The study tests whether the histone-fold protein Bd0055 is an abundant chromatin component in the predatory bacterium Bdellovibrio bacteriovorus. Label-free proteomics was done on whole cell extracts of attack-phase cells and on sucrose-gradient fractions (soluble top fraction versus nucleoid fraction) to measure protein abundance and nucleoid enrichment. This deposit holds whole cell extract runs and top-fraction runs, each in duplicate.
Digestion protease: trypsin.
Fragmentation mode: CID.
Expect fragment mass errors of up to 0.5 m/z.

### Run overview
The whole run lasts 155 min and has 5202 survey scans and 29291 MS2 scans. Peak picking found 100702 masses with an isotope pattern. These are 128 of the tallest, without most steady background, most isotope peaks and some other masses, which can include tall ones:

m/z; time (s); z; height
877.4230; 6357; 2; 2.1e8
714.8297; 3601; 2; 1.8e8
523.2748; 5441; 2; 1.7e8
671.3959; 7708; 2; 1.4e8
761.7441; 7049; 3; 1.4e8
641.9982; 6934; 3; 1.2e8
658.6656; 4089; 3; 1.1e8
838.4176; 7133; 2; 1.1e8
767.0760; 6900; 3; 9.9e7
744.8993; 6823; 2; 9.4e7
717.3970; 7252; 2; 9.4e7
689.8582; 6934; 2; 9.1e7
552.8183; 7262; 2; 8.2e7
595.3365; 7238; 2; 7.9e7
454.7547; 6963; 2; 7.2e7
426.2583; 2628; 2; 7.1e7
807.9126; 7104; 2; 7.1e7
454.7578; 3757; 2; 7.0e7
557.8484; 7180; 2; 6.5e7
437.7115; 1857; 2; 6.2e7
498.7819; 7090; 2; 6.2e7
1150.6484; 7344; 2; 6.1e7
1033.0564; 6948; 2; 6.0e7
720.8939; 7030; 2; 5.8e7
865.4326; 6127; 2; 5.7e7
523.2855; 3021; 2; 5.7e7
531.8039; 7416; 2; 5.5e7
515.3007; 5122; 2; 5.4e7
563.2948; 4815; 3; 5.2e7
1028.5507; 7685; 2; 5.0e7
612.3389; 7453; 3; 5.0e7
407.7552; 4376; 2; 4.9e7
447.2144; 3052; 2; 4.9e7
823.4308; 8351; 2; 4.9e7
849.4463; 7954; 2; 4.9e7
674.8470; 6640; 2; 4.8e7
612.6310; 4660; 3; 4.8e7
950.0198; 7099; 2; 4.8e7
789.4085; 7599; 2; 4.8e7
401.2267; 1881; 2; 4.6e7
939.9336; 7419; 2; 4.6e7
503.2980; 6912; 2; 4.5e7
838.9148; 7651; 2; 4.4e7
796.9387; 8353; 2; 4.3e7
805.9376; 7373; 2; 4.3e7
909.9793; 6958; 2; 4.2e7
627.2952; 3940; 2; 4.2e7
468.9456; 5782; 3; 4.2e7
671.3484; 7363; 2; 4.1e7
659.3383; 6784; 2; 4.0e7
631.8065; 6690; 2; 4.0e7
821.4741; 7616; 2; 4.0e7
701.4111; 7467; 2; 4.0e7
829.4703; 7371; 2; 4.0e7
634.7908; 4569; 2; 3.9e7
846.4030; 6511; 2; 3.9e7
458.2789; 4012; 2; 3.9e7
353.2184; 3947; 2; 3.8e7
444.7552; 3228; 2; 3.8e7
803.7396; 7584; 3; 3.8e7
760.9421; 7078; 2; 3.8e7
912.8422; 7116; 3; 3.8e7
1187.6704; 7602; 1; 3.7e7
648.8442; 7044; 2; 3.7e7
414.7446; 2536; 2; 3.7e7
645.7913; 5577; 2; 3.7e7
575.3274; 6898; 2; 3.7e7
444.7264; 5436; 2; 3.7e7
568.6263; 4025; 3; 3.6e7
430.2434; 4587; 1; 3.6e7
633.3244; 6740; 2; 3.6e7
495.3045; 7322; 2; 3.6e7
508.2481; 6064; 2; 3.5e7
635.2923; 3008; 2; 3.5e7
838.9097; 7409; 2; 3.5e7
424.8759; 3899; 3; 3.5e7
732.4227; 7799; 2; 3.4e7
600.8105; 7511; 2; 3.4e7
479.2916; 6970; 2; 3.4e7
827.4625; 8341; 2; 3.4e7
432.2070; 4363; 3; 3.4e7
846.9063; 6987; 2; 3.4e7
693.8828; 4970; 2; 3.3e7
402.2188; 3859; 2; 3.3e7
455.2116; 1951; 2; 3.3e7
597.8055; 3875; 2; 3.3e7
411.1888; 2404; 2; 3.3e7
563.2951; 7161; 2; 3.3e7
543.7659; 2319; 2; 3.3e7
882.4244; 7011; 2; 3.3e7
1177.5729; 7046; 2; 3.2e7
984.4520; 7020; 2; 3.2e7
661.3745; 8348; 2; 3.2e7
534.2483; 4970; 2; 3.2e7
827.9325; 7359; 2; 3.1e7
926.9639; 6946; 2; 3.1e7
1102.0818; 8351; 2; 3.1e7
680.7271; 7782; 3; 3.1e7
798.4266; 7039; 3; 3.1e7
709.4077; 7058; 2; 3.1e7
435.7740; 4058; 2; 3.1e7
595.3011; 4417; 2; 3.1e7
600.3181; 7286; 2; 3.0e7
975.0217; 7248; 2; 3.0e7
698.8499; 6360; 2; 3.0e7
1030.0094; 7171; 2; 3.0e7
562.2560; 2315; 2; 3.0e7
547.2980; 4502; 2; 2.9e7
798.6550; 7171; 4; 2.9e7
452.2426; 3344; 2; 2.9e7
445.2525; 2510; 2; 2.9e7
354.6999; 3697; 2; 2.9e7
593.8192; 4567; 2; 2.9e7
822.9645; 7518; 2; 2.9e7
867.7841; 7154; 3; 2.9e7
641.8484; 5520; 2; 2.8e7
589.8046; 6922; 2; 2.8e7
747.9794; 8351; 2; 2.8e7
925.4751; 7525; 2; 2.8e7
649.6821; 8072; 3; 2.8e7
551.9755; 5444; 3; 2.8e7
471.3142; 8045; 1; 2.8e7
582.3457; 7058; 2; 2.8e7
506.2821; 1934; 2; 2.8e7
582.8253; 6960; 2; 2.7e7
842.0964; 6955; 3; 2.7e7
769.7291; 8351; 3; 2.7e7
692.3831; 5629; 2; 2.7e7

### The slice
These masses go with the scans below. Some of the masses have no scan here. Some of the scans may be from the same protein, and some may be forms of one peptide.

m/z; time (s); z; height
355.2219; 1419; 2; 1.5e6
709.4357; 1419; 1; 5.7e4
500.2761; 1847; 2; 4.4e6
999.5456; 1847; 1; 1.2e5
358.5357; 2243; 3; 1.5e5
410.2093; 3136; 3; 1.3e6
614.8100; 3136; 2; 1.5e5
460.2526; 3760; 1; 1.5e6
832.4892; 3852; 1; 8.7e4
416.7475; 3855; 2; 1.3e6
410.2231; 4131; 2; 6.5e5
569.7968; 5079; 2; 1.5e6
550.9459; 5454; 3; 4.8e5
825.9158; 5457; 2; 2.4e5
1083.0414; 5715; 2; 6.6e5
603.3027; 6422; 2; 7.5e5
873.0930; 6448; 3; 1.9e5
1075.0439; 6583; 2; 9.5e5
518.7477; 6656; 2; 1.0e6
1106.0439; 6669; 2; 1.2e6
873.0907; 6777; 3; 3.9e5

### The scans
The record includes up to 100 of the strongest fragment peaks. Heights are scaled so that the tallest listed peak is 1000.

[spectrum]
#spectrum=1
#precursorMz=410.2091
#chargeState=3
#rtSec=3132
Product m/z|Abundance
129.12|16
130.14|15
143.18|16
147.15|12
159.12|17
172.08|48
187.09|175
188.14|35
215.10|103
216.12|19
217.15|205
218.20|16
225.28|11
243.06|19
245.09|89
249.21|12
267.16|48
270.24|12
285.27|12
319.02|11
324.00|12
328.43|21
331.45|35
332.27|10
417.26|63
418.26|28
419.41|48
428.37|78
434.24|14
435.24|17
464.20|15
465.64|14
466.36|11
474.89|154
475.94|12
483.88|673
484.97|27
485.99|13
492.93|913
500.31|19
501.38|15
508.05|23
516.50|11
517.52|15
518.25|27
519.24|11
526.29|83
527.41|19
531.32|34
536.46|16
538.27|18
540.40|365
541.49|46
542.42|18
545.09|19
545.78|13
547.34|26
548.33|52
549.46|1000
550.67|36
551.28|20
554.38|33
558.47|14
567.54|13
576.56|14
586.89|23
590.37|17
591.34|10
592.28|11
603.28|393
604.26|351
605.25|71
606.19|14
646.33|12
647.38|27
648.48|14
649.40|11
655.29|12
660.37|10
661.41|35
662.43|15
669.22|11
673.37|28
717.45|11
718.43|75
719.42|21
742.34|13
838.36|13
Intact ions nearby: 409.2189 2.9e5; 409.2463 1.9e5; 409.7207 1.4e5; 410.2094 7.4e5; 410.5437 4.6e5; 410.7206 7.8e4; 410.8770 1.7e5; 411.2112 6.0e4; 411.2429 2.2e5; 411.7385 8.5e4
Likeliest peptide: MLEISHSFHK
ID confidence: very high
Next best: none close
From: Glucose-6-phosphate isomerase (pgi, Q6MPU9)
Peak assignments: y4 at 518.25, y5++ at 328.43, y7++ at 428.37, y8++ at 492.93, y9++ at 549.46, b2 at 245.09, y2-NH3 at 267.16, y8-H2O++ at 483.88, y9-H2O++ at 540.40, a2 at 217.15, y4 iso1 at 519.24

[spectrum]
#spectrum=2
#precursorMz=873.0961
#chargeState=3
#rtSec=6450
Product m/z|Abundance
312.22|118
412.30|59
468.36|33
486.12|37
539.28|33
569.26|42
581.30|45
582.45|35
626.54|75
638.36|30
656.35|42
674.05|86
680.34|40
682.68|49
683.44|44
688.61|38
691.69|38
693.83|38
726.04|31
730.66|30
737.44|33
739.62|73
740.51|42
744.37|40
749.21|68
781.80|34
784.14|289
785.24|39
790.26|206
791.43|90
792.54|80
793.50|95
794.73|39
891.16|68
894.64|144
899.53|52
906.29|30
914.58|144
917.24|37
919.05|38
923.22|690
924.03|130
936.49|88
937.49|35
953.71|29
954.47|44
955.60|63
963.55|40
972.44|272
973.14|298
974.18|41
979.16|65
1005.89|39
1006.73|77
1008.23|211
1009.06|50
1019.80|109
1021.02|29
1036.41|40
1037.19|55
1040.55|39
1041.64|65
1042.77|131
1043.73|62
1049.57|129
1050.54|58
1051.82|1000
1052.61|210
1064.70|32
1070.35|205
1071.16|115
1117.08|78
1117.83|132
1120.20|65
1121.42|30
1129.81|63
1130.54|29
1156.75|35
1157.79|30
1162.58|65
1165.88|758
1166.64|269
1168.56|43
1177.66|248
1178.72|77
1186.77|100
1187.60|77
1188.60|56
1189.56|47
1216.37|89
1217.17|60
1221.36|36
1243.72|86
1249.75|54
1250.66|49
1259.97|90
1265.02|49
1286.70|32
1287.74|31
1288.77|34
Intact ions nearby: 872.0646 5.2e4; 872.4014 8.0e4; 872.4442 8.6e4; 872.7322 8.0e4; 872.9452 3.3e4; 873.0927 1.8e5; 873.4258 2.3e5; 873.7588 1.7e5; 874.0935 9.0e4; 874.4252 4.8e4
Likeliest peptide: VSTPMSAVGASDQHSILQQVM[Oxidation]EGTK
ID confidence: high
Next best: none close
From: Glucose-6-phosphate isomerase (pgi, Q6MPU9)
Peak assignments: y5 at 581.30, y6 at 680.34, y8 at 936.49, y9 at 1049.57, y10 at 1162.58, y11 at 1249.75, y16++ at 894.64, y17++ at 923.22, y18++ at 972.44, y19++ at 1008.23, y20++ at 1051.82, y21++ at 1117.08, y22++ at 1165.88, y23++ at 1216.37, y24++ at 1259.97, y7-H2O at 790.26, b7-H2O at 656.35, y7-H2O iso1 at 791.43, y8 iso1 at 937.49, y9 iso1 at 1050.54, y11 iso1 at 1250.66

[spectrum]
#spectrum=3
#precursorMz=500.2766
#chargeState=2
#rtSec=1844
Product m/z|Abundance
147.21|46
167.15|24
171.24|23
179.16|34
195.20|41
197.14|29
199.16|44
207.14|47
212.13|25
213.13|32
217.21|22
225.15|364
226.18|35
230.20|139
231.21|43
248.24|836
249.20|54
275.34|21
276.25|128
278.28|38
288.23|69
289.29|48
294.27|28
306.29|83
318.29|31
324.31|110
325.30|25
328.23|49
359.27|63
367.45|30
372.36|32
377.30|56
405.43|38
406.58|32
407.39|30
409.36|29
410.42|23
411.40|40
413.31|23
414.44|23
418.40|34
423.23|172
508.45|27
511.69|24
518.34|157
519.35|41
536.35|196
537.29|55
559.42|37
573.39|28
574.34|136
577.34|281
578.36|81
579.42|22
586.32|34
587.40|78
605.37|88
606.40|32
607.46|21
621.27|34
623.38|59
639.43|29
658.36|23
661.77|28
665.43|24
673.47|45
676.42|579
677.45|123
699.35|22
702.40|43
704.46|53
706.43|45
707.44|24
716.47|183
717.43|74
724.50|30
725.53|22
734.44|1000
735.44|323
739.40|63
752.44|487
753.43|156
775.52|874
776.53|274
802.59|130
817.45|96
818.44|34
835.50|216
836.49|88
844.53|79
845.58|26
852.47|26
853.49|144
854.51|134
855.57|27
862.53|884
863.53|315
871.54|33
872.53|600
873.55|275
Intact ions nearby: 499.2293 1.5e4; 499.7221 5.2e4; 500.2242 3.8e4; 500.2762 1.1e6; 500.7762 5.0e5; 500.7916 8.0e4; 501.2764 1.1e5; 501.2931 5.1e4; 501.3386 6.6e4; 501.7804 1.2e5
Likeliest peptide: HSVVISETK
ID confidence: very high
Next best: none close
From: Glucose-6-phosphate isomerase (pgi, Q6MPU9)
Peak assignments: y1 at 147.21, y2 at 248.24, y3 at 377.30, y5 at 577.34, y6 at 676.42, y7 at 775.52, y8 at 862.53, b2 at 225.15, b3 at 324.31, b4 at 423.23, b5 at 536.35, b6 at 623.38, b7 at 752.44, b8 at 853.49, y2-H2O at 230.20, y3-H2O at 359.27, y8-H2O at 844.53, b2-H2O at 207.14, b3-H2O at 306.29, b5-H2O at 518.34, b6-H2O at 605.37, b7-H2O at 734.44, b8-H2O at 835.50, a2 at 197.14, b5-H2O iso1 at 519.35, b5 iso1 at 537.29, y5 iso1 at 578.36, b6-H2O iso1 at 606.40, y6 iso1 at 677.45, b7-H2O iso1 at 735.44, b7 iso1 at 753.43, y7 iso1 at 776.53, b8-H2O iso1 at 836.49, y8 iso1 at 863.53

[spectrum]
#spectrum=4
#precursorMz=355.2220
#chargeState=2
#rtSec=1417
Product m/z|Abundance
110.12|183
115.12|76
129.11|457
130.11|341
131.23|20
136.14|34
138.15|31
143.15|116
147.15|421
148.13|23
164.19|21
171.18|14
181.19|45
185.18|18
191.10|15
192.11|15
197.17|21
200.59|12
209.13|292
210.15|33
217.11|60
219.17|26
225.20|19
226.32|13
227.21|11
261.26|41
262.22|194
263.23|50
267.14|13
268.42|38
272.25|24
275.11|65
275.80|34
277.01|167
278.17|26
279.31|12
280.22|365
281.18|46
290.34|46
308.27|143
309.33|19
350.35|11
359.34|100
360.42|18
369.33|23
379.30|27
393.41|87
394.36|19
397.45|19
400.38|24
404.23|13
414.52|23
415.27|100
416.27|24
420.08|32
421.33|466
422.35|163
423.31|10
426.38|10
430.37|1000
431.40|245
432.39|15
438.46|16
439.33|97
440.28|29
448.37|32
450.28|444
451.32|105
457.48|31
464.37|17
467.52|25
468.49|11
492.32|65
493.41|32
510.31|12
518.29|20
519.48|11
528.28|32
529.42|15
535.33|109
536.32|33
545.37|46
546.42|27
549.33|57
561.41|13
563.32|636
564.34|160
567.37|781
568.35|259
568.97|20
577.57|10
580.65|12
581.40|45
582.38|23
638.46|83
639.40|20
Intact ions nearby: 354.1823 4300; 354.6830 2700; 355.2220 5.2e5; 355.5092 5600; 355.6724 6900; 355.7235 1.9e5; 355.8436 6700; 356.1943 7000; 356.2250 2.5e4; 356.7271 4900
Likeliest peptide: AAHAVLK
ID confidence: very high
Next best: none close
From: Lipoprotein (Bd2684, Q6MJT4)
Peak assignments: y1 at 147.15, y3 at 359.34, y4 at 430.37, y5 at 567.37, y6 at 638.46, b2 at 143.15, b3 at 280.22, b5 at 450.28, b6 at 563.32, y1-H2O at 129.11, b3-H2O at 262.22, b6-H2O at 545.37, a2 at 115.12, immonium H at 110.12, y3 iso1 at 360.42, y4 iso1 at 431.40, b5 iso1 at 451.32, b6 iso1 at 564.34, y5 iso1 at 568.35, y6 iso1 at 639.40

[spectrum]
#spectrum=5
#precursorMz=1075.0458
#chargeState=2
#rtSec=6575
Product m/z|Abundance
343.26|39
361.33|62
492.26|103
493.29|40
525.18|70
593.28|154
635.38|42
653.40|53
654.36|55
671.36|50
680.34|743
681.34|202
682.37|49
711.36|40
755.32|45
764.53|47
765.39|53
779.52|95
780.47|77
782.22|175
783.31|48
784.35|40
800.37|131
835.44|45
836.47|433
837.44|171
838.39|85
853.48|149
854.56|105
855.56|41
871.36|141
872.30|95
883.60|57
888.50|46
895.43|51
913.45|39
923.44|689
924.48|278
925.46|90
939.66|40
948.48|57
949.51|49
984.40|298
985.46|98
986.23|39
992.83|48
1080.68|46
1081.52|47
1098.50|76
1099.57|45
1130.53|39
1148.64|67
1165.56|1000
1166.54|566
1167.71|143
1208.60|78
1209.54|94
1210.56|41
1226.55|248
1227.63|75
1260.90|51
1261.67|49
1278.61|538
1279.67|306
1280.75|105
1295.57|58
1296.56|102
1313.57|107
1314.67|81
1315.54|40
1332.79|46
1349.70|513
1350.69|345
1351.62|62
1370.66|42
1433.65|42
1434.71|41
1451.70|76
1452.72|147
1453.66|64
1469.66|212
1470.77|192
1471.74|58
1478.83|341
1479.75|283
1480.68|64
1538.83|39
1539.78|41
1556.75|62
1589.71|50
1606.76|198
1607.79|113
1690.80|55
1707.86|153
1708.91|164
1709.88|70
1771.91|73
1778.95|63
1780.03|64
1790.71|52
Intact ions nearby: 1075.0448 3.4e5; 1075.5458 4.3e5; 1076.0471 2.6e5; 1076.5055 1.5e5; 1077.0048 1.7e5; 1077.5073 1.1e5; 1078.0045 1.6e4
Likeliest peptide: AEGLATQEALNQSGVSTMTLK
ID confidence: very high
Next best: none close
From: Glucose-6-phosphate isomerase (pgi, Q6MPU9)
Peak assignments: y3 at 361.33, y4 at 492.26, y5 at 593.28, y6 at 680.34, y7 at 779.52, y8 at 836.47, y9 at 923.44, y11 at 1165.56, y12 at 1278.61, y13 at 1349.70, y14 at 1478.83, y15 at 1606.76, y16 at 1707.86, y17 at 1778.95, b7 at 671.36, b8 at 800.37, b9 at 871.36, b10 at 984.40, b11 at 1098.50, b12 at 1226.55, b13 at 1313.57, b14 at 1370.66, b15 at 1469.66, b16 at 1556.75, y15-NH3 at 1589.71, y16-NH3 at 1690.80, b6-H2O at 525.18, b7-H2O at 653.40, b7-NH3 at 654.36, b8-H2O at 782.22, b9-H2O at 853.48, b11-NH3 at 1081.52, b12-H2O at 1208.60, b12-NH3 at 1209.54, b13-H2O at 1295.57, b13-NH3 at 1296.56, b15-H2O at 1451.70, b15-NH3 at 1452.72, b16-H2O at 1538.83, b16-NH3 at 1539.78, y4 iso1 at 493.29, y6 iso1 at 681.34, y8 iso1 at 837.44, b9 iso1 at 872.30, y9 iso1 at 924.48, b10 iso1 at 985.46, b11 iso1 at 1099.57, y11 iso1 at 1166.54, b12-NH3 iso1 at 1210.56, b12 iso1 at 1227.63, y12 iso1 at 1279.67, b13 iso1 at 1314.67, y13 iso1 at 1350.69, b15-NH3 iso1 at 1453.66, b15 iso1 at 1470.77, y14 iso1 at 1479.75, y15 iso1 at 1607.79, y16 iso1 at 1708.91, y17 iso1 at 1780.03

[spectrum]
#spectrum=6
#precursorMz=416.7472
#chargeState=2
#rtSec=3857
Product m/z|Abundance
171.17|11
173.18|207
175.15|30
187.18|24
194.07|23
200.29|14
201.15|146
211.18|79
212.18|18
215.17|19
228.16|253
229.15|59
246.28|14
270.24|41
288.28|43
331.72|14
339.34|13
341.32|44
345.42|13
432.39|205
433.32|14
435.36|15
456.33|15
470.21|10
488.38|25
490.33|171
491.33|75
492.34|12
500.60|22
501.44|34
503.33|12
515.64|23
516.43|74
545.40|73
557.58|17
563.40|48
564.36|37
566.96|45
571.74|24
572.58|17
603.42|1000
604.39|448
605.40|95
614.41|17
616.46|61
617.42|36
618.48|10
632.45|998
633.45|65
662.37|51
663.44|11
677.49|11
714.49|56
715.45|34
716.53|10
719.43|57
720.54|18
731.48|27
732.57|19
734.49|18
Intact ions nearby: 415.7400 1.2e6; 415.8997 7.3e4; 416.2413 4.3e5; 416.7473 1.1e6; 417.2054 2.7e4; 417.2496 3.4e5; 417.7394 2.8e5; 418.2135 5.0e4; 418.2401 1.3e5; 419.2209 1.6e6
Likeliest peptide: SISISVAR
ID confidence: high
Next best: none close
From: Keratin, type II cytoskeletal 1 (KRT1, P04264, Homo sapiens) (or a close relative), a common contaminant
Peak assignments: y1 at 175.15, y4 at 432.39, y5 at 545.40, y6 at 632.45, b2 at 201.15, b3 at 288.28, b5 at 488.38, y2-H2O at 228.16, b3-H2O at 270.24, a2 at 173.18, y4 iso1 at 433.32, y6 iso1 at 633.45

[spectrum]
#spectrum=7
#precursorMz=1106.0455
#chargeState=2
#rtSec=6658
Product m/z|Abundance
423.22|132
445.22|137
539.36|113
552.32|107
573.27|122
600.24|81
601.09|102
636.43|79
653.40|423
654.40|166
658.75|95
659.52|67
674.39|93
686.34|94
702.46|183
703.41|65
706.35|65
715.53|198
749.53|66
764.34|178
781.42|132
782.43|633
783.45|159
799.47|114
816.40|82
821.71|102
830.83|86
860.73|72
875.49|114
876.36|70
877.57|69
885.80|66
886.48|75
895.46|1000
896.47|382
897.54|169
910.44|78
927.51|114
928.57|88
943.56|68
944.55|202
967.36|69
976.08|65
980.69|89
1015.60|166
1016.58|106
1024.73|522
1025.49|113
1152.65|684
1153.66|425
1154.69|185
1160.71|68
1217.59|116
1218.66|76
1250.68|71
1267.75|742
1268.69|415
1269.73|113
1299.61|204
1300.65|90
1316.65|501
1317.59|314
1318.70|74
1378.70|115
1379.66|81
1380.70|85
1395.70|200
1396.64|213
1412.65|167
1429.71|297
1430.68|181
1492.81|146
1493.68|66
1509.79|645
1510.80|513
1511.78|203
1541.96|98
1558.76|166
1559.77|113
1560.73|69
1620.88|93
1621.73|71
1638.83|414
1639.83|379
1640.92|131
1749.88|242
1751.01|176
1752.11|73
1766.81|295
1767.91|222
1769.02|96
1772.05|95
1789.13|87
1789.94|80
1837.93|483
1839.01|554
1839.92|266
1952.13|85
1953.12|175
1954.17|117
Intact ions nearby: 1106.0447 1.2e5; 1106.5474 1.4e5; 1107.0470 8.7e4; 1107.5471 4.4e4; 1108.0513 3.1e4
Likeliest peptide: YPIAQENQDTGVIETEYIK
ID confidence: very high
Next best: none close
From: Lipoprotein (Bd2684, Q6MJT4)
Peak assignments: y3 at 423.22, y4 at 552.32, y5 at 653.40, y6 at 782.43, y7 at 895.46, y10 at 1152.65, y11 at 1267.75, y12 at 1395.70, y13 at 1509.79, y14 at 1638.83, y15 at 1766.81, y16 at 1837.93, y17++ at 976.08, y18++ at 1024.73, b4 at 445.22, b5 at 573.27, b6 at 702.46, b7 at 816.40, b8 at 944.55, b10 at 1160.71, b11 at 1217.59, b12 at 1316.65, b13 at 1429.71, b14 at 1558.76, y5-NH3 at 636.43, y6-H2O at 764.34, y11-NH3 at 1250.68, y12-NH3 at 1378.70, y15-NH3 at 1749.88, y16-H2O++ at 910.44, b7-NH3 at 799.47, b8-NH3 at 927.51, b12-NH3 at 1299.61, b13-NH3 at 1412.65, a6 at 674.39, y5 iso1 at 654.40, b6 iso1 at 703.41, y6 iso1 at 783.45, y7 iso1 at 896.47, y10 iso1 at 1153.66, b11 iso1 at 1218.66, y11 iso1 at 1268.69, b12-NH3 iso1 at 1300.65, b12 iso1 at 1317.59, y12-NH3 iso1 at 1379.66, y12 iso1 at 1396.64, b13 iso1 at 1430.68, y13 iso1 at 1510.80, b14 iso1 at 1559.77, y14 iso1 at 1639.83, y15-NH3 iso1 at 1751.01, y15 iso1 at 1767.91, y16 iso1 at 1839.01

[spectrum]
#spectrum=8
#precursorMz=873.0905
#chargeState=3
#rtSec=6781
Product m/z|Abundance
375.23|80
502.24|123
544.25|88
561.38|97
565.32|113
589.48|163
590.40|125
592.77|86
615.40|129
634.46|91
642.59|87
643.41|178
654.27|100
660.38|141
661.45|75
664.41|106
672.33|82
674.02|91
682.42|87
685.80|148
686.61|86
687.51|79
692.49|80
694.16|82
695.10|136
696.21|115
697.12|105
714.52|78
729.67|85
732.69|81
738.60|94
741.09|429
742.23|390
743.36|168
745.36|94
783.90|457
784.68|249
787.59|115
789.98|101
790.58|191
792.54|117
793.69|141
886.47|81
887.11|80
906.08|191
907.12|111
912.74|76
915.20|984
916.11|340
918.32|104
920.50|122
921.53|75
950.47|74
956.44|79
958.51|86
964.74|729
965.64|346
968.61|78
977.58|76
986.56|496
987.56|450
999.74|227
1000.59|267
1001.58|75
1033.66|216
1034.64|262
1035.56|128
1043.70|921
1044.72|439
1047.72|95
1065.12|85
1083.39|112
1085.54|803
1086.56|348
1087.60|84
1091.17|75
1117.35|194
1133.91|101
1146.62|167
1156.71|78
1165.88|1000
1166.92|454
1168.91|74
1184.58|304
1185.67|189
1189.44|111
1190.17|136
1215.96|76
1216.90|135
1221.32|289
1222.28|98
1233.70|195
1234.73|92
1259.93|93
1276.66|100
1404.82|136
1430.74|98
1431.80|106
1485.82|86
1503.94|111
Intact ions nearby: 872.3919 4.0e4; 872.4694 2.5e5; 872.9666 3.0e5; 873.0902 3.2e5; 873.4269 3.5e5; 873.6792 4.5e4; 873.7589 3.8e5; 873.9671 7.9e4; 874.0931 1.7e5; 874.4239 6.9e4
The same precursor as scan 2, but 6 min later. A modification may sit on another residue here, which would move the fragments between the two sites. The peaks in common include scan 2's y21++, y22++, y23++ and y24++.
Likeliest peptide: VSTPM[Oxidation]SAVGASDQHSILQQVMEGTK
ID confidence: very high
Next best: none close
From: Glucose-6-phosphate isomerase (pgi, Q6MPU9)
Peak assignments: y5 at 565.32, y6 at 664.41, y7 at 792.54, y8 at 920.50, y9 at 1033.66, y10 at 1146.62, y11 at 1233.70, y12++ at 685.80, y16++ at 886.47, y17++ at 915.20, y18++ at 964.74, y20++ at 1043.70, y21++ at 1117.35, y22++ at 1165.88, y23++ at 1215.96, y24++ at 1259.93, b19++ at 977.58, y22-H2O++ at 1156.71, b7-H2O at 672.33, b13-H2O++ at 615.40, b16-H2O++ at 783.90, b19-H2O++ at 968.61, y8 iso1 at 921.53, y11 iso1 at 1234.73

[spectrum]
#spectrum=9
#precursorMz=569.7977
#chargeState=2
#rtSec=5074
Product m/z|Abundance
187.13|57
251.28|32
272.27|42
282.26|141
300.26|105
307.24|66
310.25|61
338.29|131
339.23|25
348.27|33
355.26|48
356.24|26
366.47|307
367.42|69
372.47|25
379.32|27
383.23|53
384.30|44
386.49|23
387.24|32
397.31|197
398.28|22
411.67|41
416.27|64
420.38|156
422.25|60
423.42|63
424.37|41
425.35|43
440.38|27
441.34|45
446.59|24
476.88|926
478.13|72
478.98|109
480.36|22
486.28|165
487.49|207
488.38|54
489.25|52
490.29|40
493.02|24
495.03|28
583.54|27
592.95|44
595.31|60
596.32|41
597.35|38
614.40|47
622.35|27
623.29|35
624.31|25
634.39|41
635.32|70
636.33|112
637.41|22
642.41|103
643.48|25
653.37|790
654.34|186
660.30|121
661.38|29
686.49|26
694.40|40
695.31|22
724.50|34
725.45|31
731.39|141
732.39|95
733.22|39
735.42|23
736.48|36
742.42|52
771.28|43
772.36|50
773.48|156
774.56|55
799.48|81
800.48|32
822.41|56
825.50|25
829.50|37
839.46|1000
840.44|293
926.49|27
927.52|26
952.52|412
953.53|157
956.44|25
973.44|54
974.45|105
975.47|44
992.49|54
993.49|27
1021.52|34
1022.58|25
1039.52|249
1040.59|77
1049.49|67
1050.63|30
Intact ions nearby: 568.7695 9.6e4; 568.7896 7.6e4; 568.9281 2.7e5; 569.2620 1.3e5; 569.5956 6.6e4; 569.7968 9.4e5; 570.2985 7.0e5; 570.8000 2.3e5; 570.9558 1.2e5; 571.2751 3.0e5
Likeliest peptide: VSLWQQSYK
ID confidence: very high
Next best: none close
From: Glucose-6-phosphate isomerase (pgi, Q6MPU9)
Peak assignments: y2 at 310.25, y3 at 397.31, y5 at 653.37, y6 at 839.46, y6++ at 420.38, y7 at 952.52, y7++ at 476.88, y8 at 1039.52, b2 at 187.13, b3 at 300.26, b4 at 486.28, b5 at 614.40, b6 at 742.42, b7 at 829.50, b8 at 992.49, y5-H2O at 635.32, y5-NH3 at 636.33, y6-NH3 at 822.41, y8-H2O at 1021.52, b3-H2O at 282.26, b6-H2O at 724.50, b8-H2O at 974.45, a3 at 272.27, y3 iso1 at 398.28, y5-NH3 iso1 at 637.41, y5 iso1 at 654.34, y6 iso1 at 840.44, y7 iso1 at 953.53, b8 iso1 at 993.49, y8 iso1 at 1040.59

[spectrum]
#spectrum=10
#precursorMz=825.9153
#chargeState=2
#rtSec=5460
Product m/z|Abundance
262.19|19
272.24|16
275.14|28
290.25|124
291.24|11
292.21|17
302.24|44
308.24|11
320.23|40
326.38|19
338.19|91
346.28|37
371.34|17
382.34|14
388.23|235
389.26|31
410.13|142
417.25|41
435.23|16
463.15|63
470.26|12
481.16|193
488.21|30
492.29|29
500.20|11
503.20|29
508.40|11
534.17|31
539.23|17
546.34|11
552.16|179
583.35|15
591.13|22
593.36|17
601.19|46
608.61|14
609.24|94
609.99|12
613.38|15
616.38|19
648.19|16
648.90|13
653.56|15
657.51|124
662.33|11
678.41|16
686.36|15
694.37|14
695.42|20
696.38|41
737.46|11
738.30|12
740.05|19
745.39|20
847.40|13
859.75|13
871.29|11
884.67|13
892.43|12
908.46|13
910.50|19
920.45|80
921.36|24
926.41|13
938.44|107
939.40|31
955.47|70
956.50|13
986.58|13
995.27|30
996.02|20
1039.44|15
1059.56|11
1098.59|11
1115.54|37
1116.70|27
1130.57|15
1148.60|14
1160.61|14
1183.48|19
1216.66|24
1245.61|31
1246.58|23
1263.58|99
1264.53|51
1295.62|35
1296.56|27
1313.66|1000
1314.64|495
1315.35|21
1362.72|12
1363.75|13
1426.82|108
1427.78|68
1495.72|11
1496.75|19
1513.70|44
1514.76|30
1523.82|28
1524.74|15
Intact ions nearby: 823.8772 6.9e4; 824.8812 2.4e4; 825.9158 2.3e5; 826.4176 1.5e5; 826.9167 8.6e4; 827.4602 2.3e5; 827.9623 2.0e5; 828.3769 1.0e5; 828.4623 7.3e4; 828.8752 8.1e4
Likeliest peptide: HSIPTC[Carbamidomethyl]EIPLDVGGR
ID confidence: very high
Next best: none close
From: Glucose-6-phosphate isomerase (pgi, Q6MPU9)
Peak assignments: y4 at 388.23, y5 at 503.20, y9 at 955.47, y10 at 1115.54, y11 at 1216.66, y11++ at 609.24, y12 at 1313.66, y12++ at 657.51, y13 at 1426.82, y14 at 1513.70, b3 at 338.19, b8 at 938.44, b11 at 1263.58, y12-H2O at 1295.62, b3-H2O at 320.23, b4-H2O at 417.25, b8-H2O at 920.45, b11-H2O at 1245.61, y4 iso1 at 389.26, b8-H2O iso1 at 921.36, b8 iso1 at 939.40, y9 iso1 at 956.50, y10 iso1 at 1116.70, b11-H2O iso1 at 1246.58, b11 iso1 at 1264.53, y12 iso1 at 1314.64, y13 iso1 at 1427.78, y14 iso1 at 1514.76

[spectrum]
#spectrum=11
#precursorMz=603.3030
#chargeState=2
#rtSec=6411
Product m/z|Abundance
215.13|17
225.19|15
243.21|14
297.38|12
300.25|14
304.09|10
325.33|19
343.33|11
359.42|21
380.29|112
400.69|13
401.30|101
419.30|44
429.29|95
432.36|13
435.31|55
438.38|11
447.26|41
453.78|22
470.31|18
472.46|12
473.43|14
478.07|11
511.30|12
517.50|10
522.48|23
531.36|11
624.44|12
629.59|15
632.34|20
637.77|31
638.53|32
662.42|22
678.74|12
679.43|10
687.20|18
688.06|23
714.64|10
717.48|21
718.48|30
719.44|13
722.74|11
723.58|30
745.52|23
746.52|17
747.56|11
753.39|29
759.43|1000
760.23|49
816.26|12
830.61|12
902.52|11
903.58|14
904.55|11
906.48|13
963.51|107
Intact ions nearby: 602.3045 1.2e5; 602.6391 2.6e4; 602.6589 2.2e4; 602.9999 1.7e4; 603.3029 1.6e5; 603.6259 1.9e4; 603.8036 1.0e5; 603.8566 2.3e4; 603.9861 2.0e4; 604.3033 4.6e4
Likeliest peptide: EIGFPQVMER
ID confidence: very high
Next best: none close
From: Glucose-6-phosphate isomerase (pgi, Q6MPU9)
Peak assignments: y3 at 435.31, y5 at 662.42, y6 at 759.43, y6++ at 380.29, y7++ at 453.78, y8 at 963.51, b4 at 447.26, b4-H2O at 429.29, b7-H2O at 753.39, a4 at 419.30

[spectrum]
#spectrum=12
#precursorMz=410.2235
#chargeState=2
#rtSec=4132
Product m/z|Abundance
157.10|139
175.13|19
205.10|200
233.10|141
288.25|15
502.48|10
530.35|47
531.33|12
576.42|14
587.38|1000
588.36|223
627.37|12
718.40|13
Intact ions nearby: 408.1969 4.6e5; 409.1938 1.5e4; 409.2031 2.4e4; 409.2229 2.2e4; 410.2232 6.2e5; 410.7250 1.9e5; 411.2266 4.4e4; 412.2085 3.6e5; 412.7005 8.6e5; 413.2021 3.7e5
Likeliest peptide: TMGELLR
ID confidence: very high
Next best: none close
From: Glucose-6-phosphate isomerase (pgi, Q6MPU9)
Peak assignments: y1 at 175.13, y2 at 288.25, y4 at 530.35, y5 at 587.38, b2 at 233.10, y1-H2O at 157.10, b6-H2O at 627.37, a2 at 205.10, y4 iso1 at 531.33, y5 iso1 at 588.36

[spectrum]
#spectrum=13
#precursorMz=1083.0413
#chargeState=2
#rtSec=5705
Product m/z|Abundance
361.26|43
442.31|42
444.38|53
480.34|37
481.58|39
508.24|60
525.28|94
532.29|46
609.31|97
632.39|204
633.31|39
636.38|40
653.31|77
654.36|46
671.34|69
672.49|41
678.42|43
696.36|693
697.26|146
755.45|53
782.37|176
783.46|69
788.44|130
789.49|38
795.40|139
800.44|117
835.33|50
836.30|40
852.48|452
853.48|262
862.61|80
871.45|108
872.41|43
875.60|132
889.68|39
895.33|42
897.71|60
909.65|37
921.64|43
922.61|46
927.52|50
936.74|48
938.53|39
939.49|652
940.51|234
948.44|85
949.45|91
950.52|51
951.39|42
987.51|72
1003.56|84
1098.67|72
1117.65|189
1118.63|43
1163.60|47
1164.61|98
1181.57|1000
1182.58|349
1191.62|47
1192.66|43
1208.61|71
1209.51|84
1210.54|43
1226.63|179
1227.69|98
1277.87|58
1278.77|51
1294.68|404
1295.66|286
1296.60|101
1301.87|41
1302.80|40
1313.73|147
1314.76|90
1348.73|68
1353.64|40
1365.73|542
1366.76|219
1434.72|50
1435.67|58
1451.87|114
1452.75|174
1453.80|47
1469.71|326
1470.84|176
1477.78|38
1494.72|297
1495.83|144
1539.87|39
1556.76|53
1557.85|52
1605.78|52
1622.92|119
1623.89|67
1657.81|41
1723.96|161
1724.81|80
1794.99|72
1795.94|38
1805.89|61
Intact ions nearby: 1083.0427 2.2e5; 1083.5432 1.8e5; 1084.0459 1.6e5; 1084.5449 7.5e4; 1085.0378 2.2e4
Relative to scan 5, the neutral mass is about 15.99 Da heavier. Recurring here: that scan's b8, b9, b11, b12, b13, b15, b16 and y3. Moved by the same mass: scan 5's y4 to 508.24, y5 to 609.31, y6 to 696.36, y7 to 795.40, y8 to 852.48.
Likeliest peptide: AEGLATQEALNQSGVSTM[Oxidation]TLK
ID confidence: very high
Next best: none close
From: Glucose-6-phosphate isomerase (pgi, Q6MPU9)
Peak assignments: y3 at 361.26, y4 at 508.24, y5 at 609.31, y6 at 696.36, y7 at 795.40, y8 at 852.48, y9 at 939.49, y11 at 1181.57, y12 at 1294.68, y13 at 1365.73, y14 at 1494.72, y15 at 1622.92, y16 at 1723.96, y16++ at 862.61, y17 at 1794.99, b5 at 442.31, b7 at 671.34, b8 at 800.44, b9 at 871.45, b11 at 1098.67, b12 at 1226.63, b13 at 1313.73, b15 at 1469.71, b16 at 1556.76, b17 at 1657.81, y6-H2O at 678.42, y8-NH3 at 835.33, y11-H2O at 1163.60, y11-NH3 at 1164.61, y13-NH3 at 1348.73, y14-NH3 at 1477.78, y15-NH3 at 1605.78, b6-H2O at 525.28, b7-H2O at 653.31, b8-H2O at 782.37, b12-H2O at 1208.61, b12-NH3 at 1209.51, b14-NH3 at 1353.64, b15-NH3 at 1452.75, y6 iso1 at 697.26, b9 iso1 at 872.41, y9 iso1 at 940.51, y11 iso1 at 1182.58, b12-NH3 iso1 at 1210.54, b12 iso1 at 1227.69, b13 iso1 at 1314.76, y13 iso1 at 1366.76, b15-NH3 iso1 at 1453.80, b15 iso1 at 1470.84, y14 iso1 at 1495.83, b16 iso1 at 1557.85, y15 iso1 at 1623.89, y16 iso1 at 1724.81, y17 iso1 at 1795.94

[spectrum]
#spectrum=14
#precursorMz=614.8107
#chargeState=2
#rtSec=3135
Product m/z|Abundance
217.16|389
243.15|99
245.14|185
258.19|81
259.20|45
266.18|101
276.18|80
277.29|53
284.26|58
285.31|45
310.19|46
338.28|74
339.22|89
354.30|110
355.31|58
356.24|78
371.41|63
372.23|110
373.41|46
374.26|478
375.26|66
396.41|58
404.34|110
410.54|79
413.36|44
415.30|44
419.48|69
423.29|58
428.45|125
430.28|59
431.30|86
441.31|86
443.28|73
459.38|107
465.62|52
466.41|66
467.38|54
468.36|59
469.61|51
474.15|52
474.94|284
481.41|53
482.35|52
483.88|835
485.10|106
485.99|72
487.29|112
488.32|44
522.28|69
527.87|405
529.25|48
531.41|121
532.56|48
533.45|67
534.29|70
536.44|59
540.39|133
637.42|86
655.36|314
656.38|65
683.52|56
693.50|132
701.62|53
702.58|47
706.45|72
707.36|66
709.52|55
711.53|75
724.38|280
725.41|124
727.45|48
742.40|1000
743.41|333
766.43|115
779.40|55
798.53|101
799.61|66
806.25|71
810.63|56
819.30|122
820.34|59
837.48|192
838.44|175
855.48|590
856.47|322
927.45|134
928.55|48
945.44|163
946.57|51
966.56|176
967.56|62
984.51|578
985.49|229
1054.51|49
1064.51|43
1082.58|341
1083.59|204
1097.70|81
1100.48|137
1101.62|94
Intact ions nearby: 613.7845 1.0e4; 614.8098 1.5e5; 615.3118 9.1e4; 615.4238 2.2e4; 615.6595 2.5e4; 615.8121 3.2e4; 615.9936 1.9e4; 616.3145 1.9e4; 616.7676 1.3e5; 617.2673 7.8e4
Likeliest peptide: MLEISHSFHK
ID confidence: very high
Next best: none close
From: Glucose-6-phosphate isomerase (pgi, Q6MPU9)
Peak assignments: y2 at 284.26, y3 at 431.30, y5 at 655.36, y6 at 742.40, y7 at 855.48, y7++ at 428.45, y8 at 984.51, y9 at 1097.70, b2 at 245.14, b3 at 374.26, b4 at 487.29, b7 at 798.53, b8 at 945.44, b9 at 1082.58, y2-H2O at 266.18, y3-H2O at 413.36, y6-H2O at 724.38, y7-H2O at 837.48, y8-H2O++ at 483.88, b3-H2O at 356.24, b8-H2O at 927.45, b9-H2O at 1064.51, a2 at 217.16, a4 at 459.38, a9 at 1054.51, b3 iso1 at 375.26, b4 iso1 at 488.32, y5 iso1 at 656.38, y6 iso1 at 743.41, b7 iso1 at 799.61, y7 iso1 at 856.47, b8-H2O iso1 at 928.55, b8 iso1 at 946.57, y8 iso1 at 985.49, b9 iso1 at 1083.59

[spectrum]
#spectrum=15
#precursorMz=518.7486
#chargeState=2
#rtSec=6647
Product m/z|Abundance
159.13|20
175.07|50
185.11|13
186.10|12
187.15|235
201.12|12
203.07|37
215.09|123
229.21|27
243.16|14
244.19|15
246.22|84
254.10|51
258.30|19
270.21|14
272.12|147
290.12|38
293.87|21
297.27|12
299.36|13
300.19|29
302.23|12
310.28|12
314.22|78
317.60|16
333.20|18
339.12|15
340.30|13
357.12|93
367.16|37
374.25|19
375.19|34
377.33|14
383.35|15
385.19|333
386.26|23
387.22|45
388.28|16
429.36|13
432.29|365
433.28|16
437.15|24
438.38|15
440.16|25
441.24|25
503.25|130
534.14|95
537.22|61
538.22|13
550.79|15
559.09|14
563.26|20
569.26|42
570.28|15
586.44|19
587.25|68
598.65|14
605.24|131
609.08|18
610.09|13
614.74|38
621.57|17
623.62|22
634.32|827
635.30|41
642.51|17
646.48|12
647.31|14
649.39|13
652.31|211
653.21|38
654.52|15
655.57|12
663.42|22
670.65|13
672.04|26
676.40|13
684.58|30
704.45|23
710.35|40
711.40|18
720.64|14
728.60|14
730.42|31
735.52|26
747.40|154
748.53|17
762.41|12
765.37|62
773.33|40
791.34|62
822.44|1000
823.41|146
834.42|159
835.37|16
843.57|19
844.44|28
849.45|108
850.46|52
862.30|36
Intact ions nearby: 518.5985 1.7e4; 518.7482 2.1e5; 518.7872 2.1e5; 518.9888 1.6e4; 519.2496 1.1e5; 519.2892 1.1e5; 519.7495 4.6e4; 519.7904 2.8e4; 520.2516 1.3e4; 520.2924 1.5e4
Likeliest peptide: DSSLMAWAR
ID confidence: very high
Next best: none close
From: Glucose-6-phosphate isomerase (pgi, Q6MPU9)
Peak assignments: y2 at 246.22, y3 at 432.29, y4 at 503.25, y5 at 634.32, y6 at 747.40, y7 at 834.42, b2 at 203.07, b3 at 290.12, b5 at 534.14, b6 at 605.24, b7 at 791.34, b8 at 862.30, y2-NH3 at 229.21, y6-NH3 at 730.42, b3-H2O at 272.12, b4-H2O at 385.19, b6-H2O at 587.25, b7-H2O at 773.33, b8-H2O at 844.44, a4 at 375.19, immonium W at 159.13, b4-H2O iso1 at 386.26, y3 iso1 at 433.28, y5 iso1 at 635.30, y6 iso1 at 748.53, y7 iso1 at 835.37

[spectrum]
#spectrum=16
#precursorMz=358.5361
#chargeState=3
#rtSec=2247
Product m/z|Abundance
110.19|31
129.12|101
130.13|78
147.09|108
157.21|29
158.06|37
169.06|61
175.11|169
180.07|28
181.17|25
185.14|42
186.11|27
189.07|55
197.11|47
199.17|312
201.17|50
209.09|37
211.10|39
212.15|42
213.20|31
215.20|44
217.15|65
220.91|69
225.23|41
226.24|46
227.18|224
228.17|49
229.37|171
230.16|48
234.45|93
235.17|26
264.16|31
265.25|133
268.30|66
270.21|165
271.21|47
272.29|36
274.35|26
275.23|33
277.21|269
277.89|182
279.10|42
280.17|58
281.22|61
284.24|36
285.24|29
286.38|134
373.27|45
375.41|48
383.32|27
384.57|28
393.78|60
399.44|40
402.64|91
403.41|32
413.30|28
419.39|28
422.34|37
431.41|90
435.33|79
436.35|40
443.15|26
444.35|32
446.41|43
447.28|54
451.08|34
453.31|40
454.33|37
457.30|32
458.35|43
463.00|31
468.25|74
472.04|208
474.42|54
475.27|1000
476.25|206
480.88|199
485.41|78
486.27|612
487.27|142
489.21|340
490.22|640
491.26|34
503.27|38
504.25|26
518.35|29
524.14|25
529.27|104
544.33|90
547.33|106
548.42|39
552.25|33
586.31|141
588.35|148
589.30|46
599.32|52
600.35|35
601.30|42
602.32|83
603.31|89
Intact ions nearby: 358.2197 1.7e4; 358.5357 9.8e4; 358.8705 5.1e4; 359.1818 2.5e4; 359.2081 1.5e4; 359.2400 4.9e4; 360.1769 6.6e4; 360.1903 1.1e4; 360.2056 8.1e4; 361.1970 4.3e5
Likeliest peptide: LRSEIDNVK
ID confidence: moderate
Next best: none close
From: Keratin, type II cytoskeletal 1 (KRT1, P04264, Homo sapiens) (or a close relative), a common contaminant, if the peptide is right
Peak assignments: y1 at 147.09, y4 at 475.27, y5 at 588.35, y7++ at 402.64, y8++ at 480.88, b2 at 270.21, b4 at 486.27, b5 at 599.32, y1-H2O at 129.12, y4 iso1 at 476.25, b4 iso1 at 487.27, y5 iso1 at 589.30

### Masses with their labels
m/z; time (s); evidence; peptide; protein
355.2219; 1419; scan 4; AAHAVLK; Lipoprotein (Q6MJT4)
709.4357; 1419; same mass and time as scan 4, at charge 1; AAHAVLK; Lipoprotein (Q6MJT4)
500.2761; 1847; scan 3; HSVVISETK; pgi
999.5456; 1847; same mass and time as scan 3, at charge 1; HSVVISETK; pgi
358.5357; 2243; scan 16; LRSEIDNVK (uncertain); KRT1 of Homo sapiens (or a close relative), a contaminant, if the peptide is right
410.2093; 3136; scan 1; MLEISHSFHK; pgi
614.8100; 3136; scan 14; MLEISHSFHK; pgi
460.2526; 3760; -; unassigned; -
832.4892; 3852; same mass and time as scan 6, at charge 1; SISISVAR; KRT1 of Homo sapiens (or a close relative), a contaminant
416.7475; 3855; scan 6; SISISVAR; KRT1 of Homo sapiens (or a close relative), a contaminant
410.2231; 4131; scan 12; TMGELLR; pgi
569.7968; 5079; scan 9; VSLWQQSYK; pgi
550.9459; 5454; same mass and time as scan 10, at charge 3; HSIPTC[Carbamidomethyl]EIPLDVGGR; pgi
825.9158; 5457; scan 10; HSIPTC[Carbamidomethyl]EIPLDVGGR; pgi
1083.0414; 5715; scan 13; AEGLATQEALNQSGVSTM[Oxidation]TLK; pgi
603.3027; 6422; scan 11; EIGFPQVMER; pgi
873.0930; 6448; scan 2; VSTPMSAVGASDQHSILQQVM[Oxidation]EGTK; pgi
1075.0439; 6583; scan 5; AEGLATQEALNQSGVSTMTLK; pgi
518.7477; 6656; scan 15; DSSLMAWAR; pgi
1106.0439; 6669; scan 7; YPIAQENQDTGVIETEYIK; Lipoprotein (Q6MJT4)
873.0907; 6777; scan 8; VSTPM[Oxidation]SAVGASDQHSILQQVMEGTK; pgi

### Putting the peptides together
- Scans 1, 2, 3, 5, 8, 9, 10, 11, 12, 13, 14 and 15: 9 peptides of Glucose-6-phosphate isomerase (pgi, Q6MPU9). These scans cover residues 4-13, 34-52, 147-164, 166-180, 272-296 and 330-357 of its 408 residues.
- Scans 4 and 7: 2 peptides of Lipoprotein (Bd2684, Q6MJT4). These scans cover residues 59-84 of its 171 residues.